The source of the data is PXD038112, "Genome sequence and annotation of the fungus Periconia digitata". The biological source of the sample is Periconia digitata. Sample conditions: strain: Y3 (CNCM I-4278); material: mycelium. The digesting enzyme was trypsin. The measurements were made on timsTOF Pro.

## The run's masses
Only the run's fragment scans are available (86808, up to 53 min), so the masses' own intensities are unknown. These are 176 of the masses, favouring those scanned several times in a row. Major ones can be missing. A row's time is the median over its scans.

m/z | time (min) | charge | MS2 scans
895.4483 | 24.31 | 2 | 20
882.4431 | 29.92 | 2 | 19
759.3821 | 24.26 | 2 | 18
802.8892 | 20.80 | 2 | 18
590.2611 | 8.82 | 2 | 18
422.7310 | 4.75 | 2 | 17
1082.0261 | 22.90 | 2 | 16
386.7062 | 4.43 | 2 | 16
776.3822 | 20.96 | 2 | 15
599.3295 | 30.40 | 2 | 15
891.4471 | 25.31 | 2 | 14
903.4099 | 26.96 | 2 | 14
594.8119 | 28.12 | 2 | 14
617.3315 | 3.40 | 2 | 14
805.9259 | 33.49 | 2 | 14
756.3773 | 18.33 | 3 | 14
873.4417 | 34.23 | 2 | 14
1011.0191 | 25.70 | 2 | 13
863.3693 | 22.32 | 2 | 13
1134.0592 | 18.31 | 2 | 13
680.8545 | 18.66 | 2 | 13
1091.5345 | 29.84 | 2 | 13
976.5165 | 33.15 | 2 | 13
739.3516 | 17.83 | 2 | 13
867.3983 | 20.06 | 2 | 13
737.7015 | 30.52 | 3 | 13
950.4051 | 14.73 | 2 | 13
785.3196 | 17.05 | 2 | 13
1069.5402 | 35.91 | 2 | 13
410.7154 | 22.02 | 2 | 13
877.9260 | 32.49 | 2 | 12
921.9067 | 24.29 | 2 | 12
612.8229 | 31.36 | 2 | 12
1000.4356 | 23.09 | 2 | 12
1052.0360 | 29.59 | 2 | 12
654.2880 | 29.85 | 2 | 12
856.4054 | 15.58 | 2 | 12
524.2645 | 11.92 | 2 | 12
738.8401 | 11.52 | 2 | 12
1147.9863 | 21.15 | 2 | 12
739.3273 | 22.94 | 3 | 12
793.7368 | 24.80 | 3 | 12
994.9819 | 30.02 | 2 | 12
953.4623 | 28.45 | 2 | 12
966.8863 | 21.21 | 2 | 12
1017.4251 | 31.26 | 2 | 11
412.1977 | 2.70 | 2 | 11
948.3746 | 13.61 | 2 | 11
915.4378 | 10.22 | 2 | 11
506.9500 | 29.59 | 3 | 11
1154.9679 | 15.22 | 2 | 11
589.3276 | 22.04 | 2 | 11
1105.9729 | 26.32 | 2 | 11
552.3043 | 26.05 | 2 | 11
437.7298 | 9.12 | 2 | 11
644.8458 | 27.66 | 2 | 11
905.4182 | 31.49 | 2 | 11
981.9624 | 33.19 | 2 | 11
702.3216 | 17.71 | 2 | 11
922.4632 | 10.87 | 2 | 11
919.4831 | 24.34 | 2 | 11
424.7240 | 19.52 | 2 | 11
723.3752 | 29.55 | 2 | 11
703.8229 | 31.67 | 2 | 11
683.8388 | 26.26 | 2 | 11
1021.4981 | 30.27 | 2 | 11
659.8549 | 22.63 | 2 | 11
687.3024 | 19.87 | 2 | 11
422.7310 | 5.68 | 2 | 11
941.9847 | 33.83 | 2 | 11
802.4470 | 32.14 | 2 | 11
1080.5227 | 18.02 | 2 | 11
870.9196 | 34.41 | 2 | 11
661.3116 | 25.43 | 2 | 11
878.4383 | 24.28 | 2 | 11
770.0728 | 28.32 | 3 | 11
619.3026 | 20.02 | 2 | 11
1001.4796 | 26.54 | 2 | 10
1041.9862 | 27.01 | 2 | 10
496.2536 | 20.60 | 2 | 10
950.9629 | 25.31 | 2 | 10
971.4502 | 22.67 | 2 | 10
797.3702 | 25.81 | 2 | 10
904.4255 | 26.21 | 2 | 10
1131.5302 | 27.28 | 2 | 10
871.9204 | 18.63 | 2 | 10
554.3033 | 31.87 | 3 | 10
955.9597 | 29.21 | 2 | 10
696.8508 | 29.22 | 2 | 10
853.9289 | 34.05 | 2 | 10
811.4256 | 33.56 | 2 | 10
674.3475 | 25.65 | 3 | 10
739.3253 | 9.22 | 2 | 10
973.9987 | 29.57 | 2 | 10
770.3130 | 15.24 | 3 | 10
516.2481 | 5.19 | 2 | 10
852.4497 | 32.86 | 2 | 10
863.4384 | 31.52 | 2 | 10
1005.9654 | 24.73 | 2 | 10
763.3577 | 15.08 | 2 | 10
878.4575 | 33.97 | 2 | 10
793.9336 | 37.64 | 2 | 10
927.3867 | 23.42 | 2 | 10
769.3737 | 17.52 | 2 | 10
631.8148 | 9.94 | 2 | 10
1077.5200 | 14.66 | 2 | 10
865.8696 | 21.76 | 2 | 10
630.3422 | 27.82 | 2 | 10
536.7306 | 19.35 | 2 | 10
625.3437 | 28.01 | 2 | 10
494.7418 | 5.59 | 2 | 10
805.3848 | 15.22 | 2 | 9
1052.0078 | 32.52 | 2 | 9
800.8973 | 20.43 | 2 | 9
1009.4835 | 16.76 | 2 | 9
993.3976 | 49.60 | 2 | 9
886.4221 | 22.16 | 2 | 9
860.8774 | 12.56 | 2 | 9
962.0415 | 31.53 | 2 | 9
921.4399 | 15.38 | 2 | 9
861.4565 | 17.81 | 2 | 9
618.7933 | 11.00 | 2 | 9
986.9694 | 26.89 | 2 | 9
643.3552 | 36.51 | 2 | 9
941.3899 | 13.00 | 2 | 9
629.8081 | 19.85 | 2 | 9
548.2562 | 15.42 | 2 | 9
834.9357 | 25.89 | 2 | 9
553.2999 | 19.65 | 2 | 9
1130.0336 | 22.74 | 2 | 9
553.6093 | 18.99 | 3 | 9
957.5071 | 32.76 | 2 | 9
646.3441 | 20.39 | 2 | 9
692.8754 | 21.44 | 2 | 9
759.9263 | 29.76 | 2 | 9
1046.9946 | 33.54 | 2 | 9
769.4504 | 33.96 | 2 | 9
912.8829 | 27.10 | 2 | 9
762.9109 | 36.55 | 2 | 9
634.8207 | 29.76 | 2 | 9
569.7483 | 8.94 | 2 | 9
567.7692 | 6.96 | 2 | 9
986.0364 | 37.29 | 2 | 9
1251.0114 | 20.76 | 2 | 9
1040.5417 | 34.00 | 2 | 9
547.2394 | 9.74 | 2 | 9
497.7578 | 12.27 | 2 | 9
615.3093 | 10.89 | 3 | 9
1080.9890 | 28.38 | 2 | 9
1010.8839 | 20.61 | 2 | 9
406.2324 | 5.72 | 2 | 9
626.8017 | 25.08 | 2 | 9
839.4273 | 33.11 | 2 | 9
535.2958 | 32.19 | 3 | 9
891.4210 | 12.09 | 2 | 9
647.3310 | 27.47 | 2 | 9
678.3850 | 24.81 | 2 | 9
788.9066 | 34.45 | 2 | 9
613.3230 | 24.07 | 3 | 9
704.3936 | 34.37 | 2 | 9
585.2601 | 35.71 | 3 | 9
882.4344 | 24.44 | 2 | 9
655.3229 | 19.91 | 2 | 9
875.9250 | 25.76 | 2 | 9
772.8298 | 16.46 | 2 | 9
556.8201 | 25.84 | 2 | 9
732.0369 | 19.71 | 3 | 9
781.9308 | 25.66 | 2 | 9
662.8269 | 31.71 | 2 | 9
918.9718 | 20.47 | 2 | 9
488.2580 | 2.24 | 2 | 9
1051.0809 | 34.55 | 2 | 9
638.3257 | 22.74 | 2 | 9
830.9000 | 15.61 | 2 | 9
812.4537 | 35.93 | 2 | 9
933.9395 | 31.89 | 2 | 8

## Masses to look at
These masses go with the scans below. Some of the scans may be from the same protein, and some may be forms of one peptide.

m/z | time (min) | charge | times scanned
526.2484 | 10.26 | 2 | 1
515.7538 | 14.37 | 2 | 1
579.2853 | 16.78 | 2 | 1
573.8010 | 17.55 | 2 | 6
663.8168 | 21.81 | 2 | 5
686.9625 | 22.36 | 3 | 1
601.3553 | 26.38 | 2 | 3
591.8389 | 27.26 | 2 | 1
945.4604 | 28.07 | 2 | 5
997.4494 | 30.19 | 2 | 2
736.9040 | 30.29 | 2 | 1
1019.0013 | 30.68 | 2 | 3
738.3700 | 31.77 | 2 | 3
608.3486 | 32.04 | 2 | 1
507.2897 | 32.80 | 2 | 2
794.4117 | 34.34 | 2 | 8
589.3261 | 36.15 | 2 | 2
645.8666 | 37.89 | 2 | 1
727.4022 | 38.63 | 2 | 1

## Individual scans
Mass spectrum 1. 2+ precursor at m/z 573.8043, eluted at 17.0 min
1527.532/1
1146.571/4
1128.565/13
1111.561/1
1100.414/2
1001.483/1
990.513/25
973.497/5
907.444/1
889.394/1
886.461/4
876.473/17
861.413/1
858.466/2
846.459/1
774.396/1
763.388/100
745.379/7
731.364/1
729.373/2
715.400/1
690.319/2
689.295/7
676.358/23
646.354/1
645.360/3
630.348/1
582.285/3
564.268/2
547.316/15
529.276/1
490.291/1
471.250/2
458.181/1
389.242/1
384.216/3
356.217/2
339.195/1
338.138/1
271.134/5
Top candidate: GVNISEGTTIR [0.99]
Assignments:
271.134	b3
384.216	b4
389.242	y3
471.250	b5
490.291	y4
547.316	y5
582.285	b6-H2O
676.358	y6
745.379	y7-H2O
763.388	y7
858.466	y8-H2O
876.473	y8
973.497	y9-NH3
990.513	y9

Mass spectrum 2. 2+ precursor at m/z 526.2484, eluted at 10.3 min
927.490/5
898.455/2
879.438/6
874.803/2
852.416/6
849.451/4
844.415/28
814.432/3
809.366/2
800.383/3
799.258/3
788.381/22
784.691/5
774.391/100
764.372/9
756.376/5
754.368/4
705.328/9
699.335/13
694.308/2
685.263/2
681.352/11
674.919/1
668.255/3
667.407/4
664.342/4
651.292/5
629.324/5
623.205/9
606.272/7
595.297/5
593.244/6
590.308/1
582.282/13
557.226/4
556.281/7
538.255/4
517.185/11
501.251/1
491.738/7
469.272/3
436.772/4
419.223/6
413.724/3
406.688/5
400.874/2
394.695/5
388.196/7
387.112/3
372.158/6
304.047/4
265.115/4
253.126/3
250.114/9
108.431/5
Top candidate: no peptide assigned

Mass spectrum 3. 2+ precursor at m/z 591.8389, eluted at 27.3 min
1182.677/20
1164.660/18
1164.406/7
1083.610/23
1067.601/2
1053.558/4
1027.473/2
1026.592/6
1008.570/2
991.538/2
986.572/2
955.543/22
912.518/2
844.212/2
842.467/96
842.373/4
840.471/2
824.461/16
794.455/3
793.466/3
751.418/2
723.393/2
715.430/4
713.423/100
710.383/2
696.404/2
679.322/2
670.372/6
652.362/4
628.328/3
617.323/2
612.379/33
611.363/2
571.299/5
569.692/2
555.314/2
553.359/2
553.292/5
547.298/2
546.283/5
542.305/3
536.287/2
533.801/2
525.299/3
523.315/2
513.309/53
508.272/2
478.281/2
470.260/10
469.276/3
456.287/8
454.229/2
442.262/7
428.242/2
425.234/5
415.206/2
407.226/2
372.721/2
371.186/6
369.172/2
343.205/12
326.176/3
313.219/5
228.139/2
Top candidate: VGALETVGLAPR [0.99]
Assignments:
326.176	y3-NH3
343.205	y3
371.186	internal-GALE
442.262	a5
456.287	y4
469.276	y9-H2O(2+)
470.260	b5
478.281	y9(2+)
513.309	y5
533.801	y11-NH3(2+)
542.305	y11(2+)
553.292	b6-H2O
571.299	b6
612.379	y6
652.362	b7-H2O
670.372	b7
696.404	y7-NH3
713.423	y7
824.461	y8-H2O
840.471	b9
842.467	y8
955.543	y9
1008.570	b11
1026.592	y10
1083.610	y11
1182.677	p

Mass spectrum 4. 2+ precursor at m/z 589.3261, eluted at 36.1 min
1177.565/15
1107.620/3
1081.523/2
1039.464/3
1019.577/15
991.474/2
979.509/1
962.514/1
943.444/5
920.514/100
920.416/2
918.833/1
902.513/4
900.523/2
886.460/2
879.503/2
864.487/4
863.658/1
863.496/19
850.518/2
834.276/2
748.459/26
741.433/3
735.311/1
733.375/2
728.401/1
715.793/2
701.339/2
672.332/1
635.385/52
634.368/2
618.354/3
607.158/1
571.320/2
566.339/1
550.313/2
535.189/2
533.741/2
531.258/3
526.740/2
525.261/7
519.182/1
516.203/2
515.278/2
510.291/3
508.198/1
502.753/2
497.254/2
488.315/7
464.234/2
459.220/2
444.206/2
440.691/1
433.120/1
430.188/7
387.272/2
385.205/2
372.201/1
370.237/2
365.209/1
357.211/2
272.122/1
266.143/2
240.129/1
Top candidate: ASVGDIFTIVR [0.99]
Assignments:
240.129	b3-H2O
272.122	internal-VGD
370.237	y3-NH3
385.205	internal-VGDI
387.272	y3
430.188	b5
488.315	y4
510.291	y9(2+)
525.261	b6-H2O
618.354	y5-NH3
635.385	y5
672.332	b7-H2O
748.459	y6
863.496	y7
886.460	b9-H2O
902.513	y8-H2O
920.514	y8
1019.577	y9

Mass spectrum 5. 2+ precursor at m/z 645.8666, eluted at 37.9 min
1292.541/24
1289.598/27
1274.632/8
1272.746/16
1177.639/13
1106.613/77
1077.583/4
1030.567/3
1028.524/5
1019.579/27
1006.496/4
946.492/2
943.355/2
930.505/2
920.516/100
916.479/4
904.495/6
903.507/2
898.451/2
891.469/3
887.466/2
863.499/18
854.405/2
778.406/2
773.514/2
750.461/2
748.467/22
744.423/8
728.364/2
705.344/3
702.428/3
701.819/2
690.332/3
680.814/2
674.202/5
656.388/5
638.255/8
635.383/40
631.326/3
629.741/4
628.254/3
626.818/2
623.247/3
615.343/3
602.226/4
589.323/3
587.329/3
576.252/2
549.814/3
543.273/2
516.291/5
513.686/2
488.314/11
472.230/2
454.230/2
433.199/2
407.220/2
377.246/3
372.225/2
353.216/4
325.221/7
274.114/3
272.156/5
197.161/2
Relative to scan 4, this peptide measures about 113.08 Da heavier. The peaks in common include that scan's y4, y5, y6, y7, y8 and y9. Moved by the same mass: that scan's b5 to 543.273 (b6 here).
Top candidate: IASVGDIFTIVR [0.99]
Assignments:
272.156	b3
353.216	b4-H2O
488.314	y4
543.273	b6
589.323	y11(2+)
635.383	y5
748.467	y6
863.499	y7
920.516	y8
1019.579	y9
1106.613	y10
1177.639	y11

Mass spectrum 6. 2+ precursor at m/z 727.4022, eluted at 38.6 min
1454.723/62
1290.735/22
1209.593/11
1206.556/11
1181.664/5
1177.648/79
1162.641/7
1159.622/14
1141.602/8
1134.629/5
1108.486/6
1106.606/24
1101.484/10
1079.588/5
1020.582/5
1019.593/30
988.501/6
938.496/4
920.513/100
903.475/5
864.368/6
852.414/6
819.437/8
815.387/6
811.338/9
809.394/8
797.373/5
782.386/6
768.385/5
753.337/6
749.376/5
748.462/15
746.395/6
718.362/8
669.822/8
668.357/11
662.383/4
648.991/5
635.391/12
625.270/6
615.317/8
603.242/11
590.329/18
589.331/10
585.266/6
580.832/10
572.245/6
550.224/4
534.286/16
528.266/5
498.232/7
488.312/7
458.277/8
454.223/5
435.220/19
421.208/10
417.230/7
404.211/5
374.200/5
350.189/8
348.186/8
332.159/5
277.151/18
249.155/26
Against scan 5, the neutral mass is about 163.07 Da heavier. Shared peaks include that scan's y4, y5, y6, y8, y9, y10, y11 and y11(2+). Shifted by that mass: scan 5's b3 to 435.220 (b4 here).
Top candidate: YIASVGDIFTIVR [0.99]
Assignments:
249.155	a2
277.151	b2
348.186	b3
435.220	b4
488.312	y4
534.286	b5
589.331	y11(2+)
635.391	y5
748.462	y6
819.437	b8
903.475	y8-NH3
920.513	y8
1019.593	y9
1106.606	y10
1159.622	y11-H2O
1177.648	y11
1290.735	y12

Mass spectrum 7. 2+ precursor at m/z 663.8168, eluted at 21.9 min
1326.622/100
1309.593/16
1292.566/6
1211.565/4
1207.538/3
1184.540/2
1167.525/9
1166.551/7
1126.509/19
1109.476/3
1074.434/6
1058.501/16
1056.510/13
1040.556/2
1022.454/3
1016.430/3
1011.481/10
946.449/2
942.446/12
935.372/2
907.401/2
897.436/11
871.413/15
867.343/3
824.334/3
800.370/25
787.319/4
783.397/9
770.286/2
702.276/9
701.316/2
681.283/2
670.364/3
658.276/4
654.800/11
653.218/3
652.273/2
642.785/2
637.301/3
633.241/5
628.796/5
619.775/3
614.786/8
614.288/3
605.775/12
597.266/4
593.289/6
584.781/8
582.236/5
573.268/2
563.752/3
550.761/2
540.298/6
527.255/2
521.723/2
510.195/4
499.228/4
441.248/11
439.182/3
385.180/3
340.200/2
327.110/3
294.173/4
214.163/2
Top candidate: AAQNAAVDEYFK [0.95]
Assignments:
385.180	b4
439.182	b5-NH3
527.255	b6
619.775	y11-NH3(2+)
654.800	p-H2O(2+)
701.316	y5
800.370	y6
871.413	y7
942.446	y8
1016.430	b10-NH3
1056.510	y9
1166.551	y10-H2O
1167.525	y10-NH3
1184.540	y10
1326.622	p
Looks chimeric with: VTDNNNEVFFK/2 at m/z 663.82, with y3 441.248, b6 658.276, y6 783.397, b7 787.319, y7 897.436, y8 1011.481, y9 1126.509

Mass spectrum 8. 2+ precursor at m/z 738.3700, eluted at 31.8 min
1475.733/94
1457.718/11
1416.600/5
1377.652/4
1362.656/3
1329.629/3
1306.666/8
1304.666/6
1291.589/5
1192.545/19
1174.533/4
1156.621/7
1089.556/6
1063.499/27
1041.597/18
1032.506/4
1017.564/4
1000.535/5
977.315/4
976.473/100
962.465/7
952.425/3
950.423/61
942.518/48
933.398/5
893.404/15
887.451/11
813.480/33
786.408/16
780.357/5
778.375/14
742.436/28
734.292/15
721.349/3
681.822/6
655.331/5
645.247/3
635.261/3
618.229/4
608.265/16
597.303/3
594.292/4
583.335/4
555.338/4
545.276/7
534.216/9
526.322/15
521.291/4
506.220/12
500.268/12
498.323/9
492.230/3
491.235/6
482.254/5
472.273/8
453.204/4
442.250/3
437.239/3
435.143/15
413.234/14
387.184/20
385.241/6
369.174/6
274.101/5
Top candidate: LGIEIGDGISNMEK [0.99]
Assignments:
385.241	a4
413.234	b4
498.323	a5
526.322	b5
583.335	b6
608.265	y5
681.822	y13(2+)
721.349	y6
778.375	y7
893.404	y8
933.398	y9-NH3
950.423	y9
1063.499	y10
1174.533	y11-H2O
1192.545	y11
1329.629	b13
1362.656	y13
1475.733	p

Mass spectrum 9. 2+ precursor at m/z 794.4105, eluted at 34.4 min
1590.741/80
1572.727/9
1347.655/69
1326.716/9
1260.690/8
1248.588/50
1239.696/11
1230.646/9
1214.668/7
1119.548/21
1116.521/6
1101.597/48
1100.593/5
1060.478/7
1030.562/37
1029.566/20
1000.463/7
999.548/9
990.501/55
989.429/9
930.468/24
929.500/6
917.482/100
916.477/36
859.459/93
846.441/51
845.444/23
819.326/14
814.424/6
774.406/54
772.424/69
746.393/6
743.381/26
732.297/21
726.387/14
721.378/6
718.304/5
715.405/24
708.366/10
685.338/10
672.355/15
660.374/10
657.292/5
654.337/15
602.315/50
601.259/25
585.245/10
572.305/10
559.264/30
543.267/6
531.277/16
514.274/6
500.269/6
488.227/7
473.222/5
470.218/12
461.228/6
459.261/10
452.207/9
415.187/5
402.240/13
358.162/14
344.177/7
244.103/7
Top candidate: TADSLALAADSLVAGGR [0.90]
Assignments:
459.261	y5
470.218	b5-H2O
488.227	b5
559.264	b6
654.337	b7-H2O
672.355	b7
708.366	y15(2+)
743.381	b8
774.406	y8
814.424	b9
845.444	y9
916.477	y10
1029.566	y11
1100.593	y12

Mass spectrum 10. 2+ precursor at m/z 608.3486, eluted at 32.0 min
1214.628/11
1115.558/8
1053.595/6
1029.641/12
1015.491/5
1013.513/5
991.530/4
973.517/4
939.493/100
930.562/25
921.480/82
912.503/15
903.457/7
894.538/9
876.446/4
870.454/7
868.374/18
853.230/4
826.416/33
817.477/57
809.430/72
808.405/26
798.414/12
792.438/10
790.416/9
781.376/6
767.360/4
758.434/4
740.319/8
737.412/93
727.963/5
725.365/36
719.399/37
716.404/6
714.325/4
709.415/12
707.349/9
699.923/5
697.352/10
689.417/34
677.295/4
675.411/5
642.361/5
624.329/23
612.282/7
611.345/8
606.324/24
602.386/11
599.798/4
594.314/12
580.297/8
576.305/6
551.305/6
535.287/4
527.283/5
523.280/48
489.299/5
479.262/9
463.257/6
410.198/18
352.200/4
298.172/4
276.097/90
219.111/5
Top candidate: ADVIQSIATGLK [0.80]
Assignments:
489.299	y5
527.283	b5
602.386	y6
689.417	y7
817.477	y8
930.562	y9
1029.641	y10

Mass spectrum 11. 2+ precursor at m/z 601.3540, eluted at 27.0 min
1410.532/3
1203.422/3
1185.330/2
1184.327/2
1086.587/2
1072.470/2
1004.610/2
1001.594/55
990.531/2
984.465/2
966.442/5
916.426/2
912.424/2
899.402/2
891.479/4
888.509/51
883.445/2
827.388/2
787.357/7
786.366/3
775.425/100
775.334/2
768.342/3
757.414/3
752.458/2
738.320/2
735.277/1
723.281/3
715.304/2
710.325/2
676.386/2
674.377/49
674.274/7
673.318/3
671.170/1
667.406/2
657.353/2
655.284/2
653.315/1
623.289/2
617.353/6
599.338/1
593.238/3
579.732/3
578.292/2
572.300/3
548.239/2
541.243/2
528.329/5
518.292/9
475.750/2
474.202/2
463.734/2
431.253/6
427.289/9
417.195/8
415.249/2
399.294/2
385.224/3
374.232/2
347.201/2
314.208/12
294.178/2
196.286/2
Top candidate: TVLITGVSGGIGK [0.99]
Assignments:
314.208	b3
374.232	y4
399.294	a4
427.289	b4
431.253	y5
518.292	y6
528.329	b5
599.338	y7-H2O
617.353	y7
657.353	y8-NH3
674.377	y8
757.414	y9-H2O
775.425	y9
888.509	y10
1001.594	y11

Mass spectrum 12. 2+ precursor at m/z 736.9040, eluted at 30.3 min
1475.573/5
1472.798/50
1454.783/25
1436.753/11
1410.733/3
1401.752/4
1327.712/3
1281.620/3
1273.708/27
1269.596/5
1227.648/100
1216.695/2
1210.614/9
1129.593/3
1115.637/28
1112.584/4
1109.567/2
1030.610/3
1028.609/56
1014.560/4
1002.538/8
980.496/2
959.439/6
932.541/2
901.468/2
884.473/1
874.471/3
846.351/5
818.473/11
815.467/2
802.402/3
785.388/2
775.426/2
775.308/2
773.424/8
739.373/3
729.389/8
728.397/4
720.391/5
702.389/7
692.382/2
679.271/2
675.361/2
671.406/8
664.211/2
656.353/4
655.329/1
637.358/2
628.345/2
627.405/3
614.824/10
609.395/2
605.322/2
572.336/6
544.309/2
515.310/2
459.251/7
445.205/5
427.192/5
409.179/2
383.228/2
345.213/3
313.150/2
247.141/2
Top candidate: AQGTSPIFVINPTK [0.99]
Assignments:
313.150	internal-NPT
345.213	y3
427.192	b5-H2O
445.205	b5
459.251	y4
572.336	y5
628.345	y12-H2O(2+)
637.358	y12(2+)
655.329	b7
671.406	y6
692.382	y13-H2O(2+)
728.397	p-NH3(2+)
785.388	b8-NH3
802.402	b8
818.473	y7
901.468	b9
1014.560	b10
1028.609	y9
1115.637	y10
1216.695	y11
1273.708	y12
1401.752	y13
1472.798	p

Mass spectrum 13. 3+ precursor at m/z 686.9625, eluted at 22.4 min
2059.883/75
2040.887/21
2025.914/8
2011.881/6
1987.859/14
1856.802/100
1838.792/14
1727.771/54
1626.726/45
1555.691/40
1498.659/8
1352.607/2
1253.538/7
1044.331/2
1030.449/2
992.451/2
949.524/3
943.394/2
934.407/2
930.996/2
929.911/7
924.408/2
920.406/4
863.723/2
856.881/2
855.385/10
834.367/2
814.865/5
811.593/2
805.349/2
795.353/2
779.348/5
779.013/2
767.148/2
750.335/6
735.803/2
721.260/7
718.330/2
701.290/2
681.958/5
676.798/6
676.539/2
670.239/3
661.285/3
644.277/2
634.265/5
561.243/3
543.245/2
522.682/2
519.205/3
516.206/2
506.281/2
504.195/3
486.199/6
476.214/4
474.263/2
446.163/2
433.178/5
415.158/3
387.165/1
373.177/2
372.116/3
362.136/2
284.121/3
Top candidate: AMETAGFVMEHHEDLADR [0.99]
Assignments:
362.136	internal-MET
415.158	b4-H2O
433.178	b4
474.263	y4
486.199	b5-H2O
561.243	b6
718.330	y6
735.803	b13(2+)
805.349	y14-NH3(2+)
855.385	y7
920.406	b9-H2O
992.451	y8
1498.659	y12
1555.691	y13
1626.726	y14
1727.771	y15
1838.792	y16-H2O
1856.802	y16
1987.859	y17

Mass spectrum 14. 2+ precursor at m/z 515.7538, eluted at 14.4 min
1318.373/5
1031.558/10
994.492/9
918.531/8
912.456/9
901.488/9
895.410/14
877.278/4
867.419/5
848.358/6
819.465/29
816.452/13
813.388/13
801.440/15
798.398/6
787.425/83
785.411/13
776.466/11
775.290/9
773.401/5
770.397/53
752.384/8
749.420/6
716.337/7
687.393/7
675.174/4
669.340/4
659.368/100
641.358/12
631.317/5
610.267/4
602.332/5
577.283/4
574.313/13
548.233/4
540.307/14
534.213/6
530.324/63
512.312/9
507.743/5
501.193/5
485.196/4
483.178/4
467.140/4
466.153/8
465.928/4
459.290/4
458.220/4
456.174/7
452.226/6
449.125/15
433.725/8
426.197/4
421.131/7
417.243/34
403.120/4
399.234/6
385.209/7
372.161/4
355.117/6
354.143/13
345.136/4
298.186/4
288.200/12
Top candidate: ENQELEIR [0.99]
Assignments:
288.200	y2
354.143	b3-H2O
355.117	b3-NH3
385.209	y6-H2O(2+)
399.234	y3-H2O
417.243	y3
483.178	b4-H2O
501.193	b4
512.312	y4-H2O
530.324	y4
641.358	y5-H2O
659.368	y5
770.397	y6-NH3
787.425	y6
901.488	y7

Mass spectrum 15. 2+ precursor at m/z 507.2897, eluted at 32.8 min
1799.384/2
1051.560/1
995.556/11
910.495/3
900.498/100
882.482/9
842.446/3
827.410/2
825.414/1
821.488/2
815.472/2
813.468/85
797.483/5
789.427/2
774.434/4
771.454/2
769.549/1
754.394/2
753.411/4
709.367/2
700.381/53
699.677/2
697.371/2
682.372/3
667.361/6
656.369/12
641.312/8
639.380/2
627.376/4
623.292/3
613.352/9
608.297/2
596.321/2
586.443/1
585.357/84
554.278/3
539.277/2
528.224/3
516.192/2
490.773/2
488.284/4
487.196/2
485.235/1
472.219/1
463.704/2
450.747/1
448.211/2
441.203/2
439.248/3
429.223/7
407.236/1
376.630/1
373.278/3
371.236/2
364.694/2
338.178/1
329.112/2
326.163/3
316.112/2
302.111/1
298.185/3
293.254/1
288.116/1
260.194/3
Top candidate: LSLDPDLLK [0.99]
Assignments:
260.194	y2
373.278	y3
407.236	y7(2+)
450.747	y8(2+)
585.357	y5
623.292	b6-H2O
641.312	b6
682.372	y6-H2O
700.381	y6
754.394	b7
813.468	y7
882.482	y8-H2O
900.498	y8

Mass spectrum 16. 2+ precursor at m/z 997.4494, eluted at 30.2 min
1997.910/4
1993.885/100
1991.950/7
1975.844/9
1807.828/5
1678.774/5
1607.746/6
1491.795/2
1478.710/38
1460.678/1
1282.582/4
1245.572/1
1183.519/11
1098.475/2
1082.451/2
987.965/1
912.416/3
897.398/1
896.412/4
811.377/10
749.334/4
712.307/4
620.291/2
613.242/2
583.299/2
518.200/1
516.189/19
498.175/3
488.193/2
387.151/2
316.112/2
Top candidate: DAEAEPVVTDAFETEQSR [0.99]
Assignments:
316.112	b3
387.151	b4
488.193	a5
498.175	b5-H2O
516.189	b5
613.242	b6
620.291	y5
712.307	b7
749.334	y6
811.377	b8
896.412	y7
912.416	b9
1082.451	y9
1098.475	b11
1183.519	y10
1245.572	b12
1282.582	y11
1460.678	y13-H2O
1478.710	y13
1607.746	y14
1678.774	y15
1807.828	y16
1993.885	p

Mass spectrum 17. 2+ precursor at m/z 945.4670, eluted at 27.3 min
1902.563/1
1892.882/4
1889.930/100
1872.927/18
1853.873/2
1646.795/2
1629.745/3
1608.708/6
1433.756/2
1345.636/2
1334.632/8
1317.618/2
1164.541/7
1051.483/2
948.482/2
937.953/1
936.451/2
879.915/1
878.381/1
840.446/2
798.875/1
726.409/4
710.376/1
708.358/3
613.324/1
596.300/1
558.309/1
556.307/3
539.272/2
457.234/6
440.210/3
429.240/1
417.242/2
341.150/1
Top candidate: SGVNVVGLNNNNYQIER [0.99]
Assignments:
341.150	b4-NH3
417.242	y3
429.240	a5
440.210	b5-NH3
457.234	b5
539.272	b6-NH3
556.307	b6
596.300	b7-NH3
613.324	b7
708.358	y5
726.409	b8
840.446	b9
936.451	y7
1164.541	y9
1317.618	y11-NH3
1334.632	y11
1345.636	b13
1646.795	y14
1889.930	p

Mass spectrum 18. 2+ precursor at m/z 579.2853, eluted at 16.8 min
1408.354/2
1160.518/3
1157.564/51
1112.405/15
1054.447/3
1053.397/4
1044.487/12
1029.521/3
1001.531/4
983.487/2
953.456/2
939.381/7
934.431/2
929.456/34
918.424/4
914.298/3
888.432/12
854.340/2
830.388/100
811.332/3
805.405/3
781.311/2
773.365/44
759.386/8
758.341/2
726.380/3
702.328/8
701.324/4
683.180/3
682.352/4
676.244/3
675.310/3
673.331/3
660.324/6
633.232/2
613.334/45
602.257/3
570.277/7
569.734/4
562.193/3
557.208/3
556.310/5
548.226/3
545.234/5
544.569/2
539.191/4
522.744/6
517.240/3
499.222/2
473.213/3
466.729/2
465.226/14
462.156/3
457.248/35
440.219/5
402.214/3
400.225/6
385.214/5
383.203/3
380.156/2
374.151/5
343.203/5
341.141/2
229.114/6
Top candidate: LDVGC[+57.0215]GVGGPAR [0.99]
Assignments:
229.114	b2
343.203	y3
383.203	y4-NH3
385.214	b4
400.225	y4
440.219	y5-NH3
457.248	y5
465.226	y10(2+)
517.240	a5
522.744	y11(2+)
545.234	b5
556.310	y6
570.277	p-H2O(2+)
602.257	b6
613.334	y7
673.331	a7
701.324	b7
758.341	b8
773.365	y8
830.388	y9
929.456	y10
1044.487	y11
1157.564	p

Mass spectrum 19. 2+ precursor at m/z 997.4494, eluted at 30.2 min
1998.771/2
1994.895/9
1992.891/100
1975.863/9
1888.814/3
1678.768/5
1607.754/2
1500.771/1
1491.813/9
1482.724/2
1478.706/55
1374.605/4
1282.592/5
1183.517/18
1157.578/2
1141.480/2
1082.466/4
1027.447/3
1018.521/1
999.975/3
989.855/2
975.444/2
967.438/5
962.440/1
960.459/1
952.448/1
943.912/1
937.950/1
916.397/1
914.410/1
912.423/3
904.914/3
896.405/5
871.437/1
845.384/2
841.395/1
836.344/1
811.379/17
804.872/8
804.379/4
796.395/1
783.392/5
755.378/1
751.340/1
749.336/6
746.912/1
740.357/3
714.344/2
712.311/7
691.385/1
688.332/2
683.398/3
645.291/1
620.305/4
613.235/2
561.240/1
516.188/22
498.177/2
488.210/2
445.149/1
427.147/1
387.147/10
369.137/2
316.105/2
Same precursor as scan 16 and at about the same time. Shared peaks include that scan's y6, y7, y9, y10, y11, y13, y14 and y15.
Top candidate: DAEAEPVVTDAFETEQSR [0.99]
Assignments:
369.137	b4-H2O
387.147	b4
498.177	b5-H2O
516.188	b5
613.235	b6
620.305	y5
712.311	b7
749.336	y6
804.379	y14(2+)
811.379	b8
896.405	y7
912.423	b9
967.438	y8
1027.447	b10
1082.466	y9
1183.517	y10
1282.592	y11
1374.605	b13
1478.706	y13
1607.754	y14
1678.768	y15

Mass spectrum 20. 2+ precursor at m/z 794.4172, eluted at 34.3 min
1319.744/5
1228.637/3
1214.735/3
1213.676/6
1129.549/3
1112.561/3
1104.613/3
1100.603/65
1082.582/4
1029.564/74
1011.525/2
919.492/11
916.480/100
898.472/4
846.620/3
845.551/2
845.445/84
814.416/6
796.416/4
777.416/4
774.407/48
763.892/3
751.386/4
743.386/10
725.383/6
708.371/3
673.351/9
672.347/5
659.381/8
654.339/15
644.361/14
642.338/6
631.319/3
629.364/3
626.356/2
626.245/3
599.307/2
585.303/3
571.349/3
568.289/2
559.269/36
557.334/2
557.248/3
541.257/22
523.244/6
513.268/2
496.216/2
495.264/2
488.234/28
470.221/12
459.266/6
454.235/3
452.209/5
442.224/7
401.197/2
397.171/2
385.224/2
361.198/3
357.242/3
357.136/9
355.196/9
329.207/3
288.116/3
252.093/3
The same precursor as scan 9 and at about the same time. Shared peaks include that scan's b9, y5, y8, y9, y10, y11, y12 and y15(2+).
Top candidate: TADSLALAADSLVAGGR [0.99]
Assignments:
288.116	b3
357.136	b4-H2O
459.266	y5
470.221	b5-H2O
488.234	b5
541.257	b6-H2O
559.269	b6
644.361	a7
654.339	b7-H2O
659.381	y7
672.347	b7
708.371	y15(2+)
725.383	b8-H2O
743.386	b8
774.407	y8
796.416	b9-H2O
814.416	b9
845.445	y9
898.472	y10-H2O
916.480	y10
1029.564	y11
1082.582	y12-H2O
1100.603	y12
1213.676	y13
1228.637	b13

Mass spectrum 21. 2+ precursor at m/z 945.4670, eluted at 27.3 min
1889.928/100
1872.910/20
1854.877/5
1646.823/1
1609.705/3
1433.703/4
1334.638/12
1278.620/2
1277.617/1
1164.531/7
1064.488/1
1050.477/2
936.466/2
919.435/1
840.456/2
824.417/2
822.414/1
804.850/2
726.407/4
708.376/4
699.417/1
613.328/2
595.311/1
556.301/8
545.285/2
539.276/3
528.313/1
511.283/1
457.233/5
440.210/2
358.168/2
The same precursor as scan 17 and at about the same time. The peaks in common include that scan's b6, b7, b8, b9, y7, y9, y11 and y14.
Top candidate: SGVNVVGLNNNNYQIER [0.99]
Assignments:
358.168	b4
440.210	b5-NH3
457.233	b5
528.313	a6
539.276	b6-NH3
556.301	b6
595.311	b7-H2O
613.328	b7
708.376	y5
726.407	b8
822.414	y6
840.456	b9
919.435	y7-NH3
936.466	y7
1050.477	y8
1164.531	y9
1277.617	y10
1278.620	y10 iso1
1334.638	y11
1433.703	y12
1646.823	y14
1889.928	p

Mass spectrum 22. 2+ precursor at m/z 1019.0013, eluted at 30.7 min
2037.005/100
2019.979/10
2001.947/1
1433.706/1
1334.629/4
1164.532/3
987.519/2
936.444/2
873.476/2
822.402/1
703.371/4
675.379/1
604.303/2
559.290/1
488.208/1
Against scan 17, the neutral mass is about 147.07 Da heavier. Recurring here: that scan's y7, y9 and y11. Shifted by that mass: that scan's b5 to 604.303 (b6 here), b6 to 703.371 (b7 here), b8 to 873.476 (b9 here), b9 to 987.519 (b10 here).
Top candidate: FSGVNVVGLNNNNYQIER [0.90]
Assignments:
488.208	b5-NH3
604.303	b6
675.379	a7
703.371	b7
822.402	y6
873.476	b9
936.444	y7
987.519	b10
1164.532	y9
1334.629	y11
1433.706	y12
2037.005	p

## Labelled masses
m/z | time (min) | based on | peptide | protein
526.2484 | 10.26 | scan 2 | no label | -
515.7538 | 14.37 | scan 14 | ENQELEIR | Mannose-1-phosphate guanyltransferase (A0A9W4UFF3)
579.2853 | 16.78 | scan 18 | LDVGC[+57.0215]GVGGPAR | Sterol 24-C-methyltransferase (A0A9W4XQY4)
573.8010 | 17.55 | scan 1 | GVNISEGTTIR | Mannose-1-phosphate guanyltransferase (A0A9W4UFF3)
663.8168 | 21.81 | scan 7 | AAQNAAVDEYFK | Sterol 24-C-methyltransferase (A0A9W4XQY4)
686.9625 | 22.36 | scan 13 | AMETAGFVMEHHEDLADR | Sterol 24-C-methyltransferase (A0A9W4XQY4)
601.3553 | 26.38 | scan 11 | TVLITGVSGGIGK | NAD(P)-binding protein (A0A9W4UT65)
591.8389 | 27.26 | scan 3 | VGALETVGLAPR | Sterol 24-C-methyltransferase (A0A9W4XQY4)
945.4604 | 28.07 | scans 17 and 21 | SGVNVVGLNNNNYQIER | Sterol 24-C-methyltransferase (A0A9W4XQY4)
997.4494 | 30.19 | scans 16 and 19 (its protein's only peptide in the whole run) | DAEAEPVVTDAFETEQSR | Uncharacterized protein (A0A9W4UN15) (rests on one peptide)
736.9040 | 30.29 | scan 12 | AQGTSPIFVINPTK | Mannose-1-phosphate guanyltransferase (A0A9W4UFF3)
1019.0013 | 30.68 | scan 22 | FSGVNVVGLNNNNYQIER | Sterol 24-C-methyltransferase (A0A9W4XQY4)
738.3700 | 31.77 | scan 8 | LGIEIGDGISNMEK | Sterol 24-C-methyltransferase (A0A9W4XQY4)
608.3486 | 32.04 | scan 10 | ADVIQSIATGLK (uncertain) | NAD(P)-binding protein (A0A9W4UT65), if the peptide is right
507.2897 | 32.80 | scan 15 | LSLDPDLLK | Mannose-1-phosphate guanyltransferase (A0A9W4UFF3)
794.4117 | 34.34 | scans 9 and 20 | TADSLALAADSLVAGGR | Sterol 24-C-methyltransferase (A0A9W4XQY4)
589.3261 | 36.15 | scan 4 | ASVGDIFTIVR | Sterol 24-C-methyltransferase (A0A9W4XQY4)
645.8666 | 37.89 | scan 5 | IASVGDIFTIVR | Sterol 24-C-methyltransferase (A0A9W4XQY4)
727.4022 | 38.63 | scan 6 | YIASVGDIFTIVR | Sterol 24-C-methyltransferase (A0A9W4XQY4)

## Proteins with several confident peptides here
- Scans 1, 12, 14 and 15: 4 peptides of Mannose-1-phosphate guanyltransferase (PDIGIT_LOCUS8285, A0A9W4UFF3). These scans cover residues 177-190, 208-224 and 416-426 of its 715 residues.
- Scans 3, 4, 5, 6, 7, 8, 9, 13, 17, 18, 20, 21 and 22: 11 peptides of Sterol 24-C-methyltransferase (PDIGIT_LOCUS13559, A0A9W4XQY4). These scans cover residues 41-52, 132-143, 148-165, 251-264, 271-288, 304-316, 329-340 and 345-361 of its 379 residues.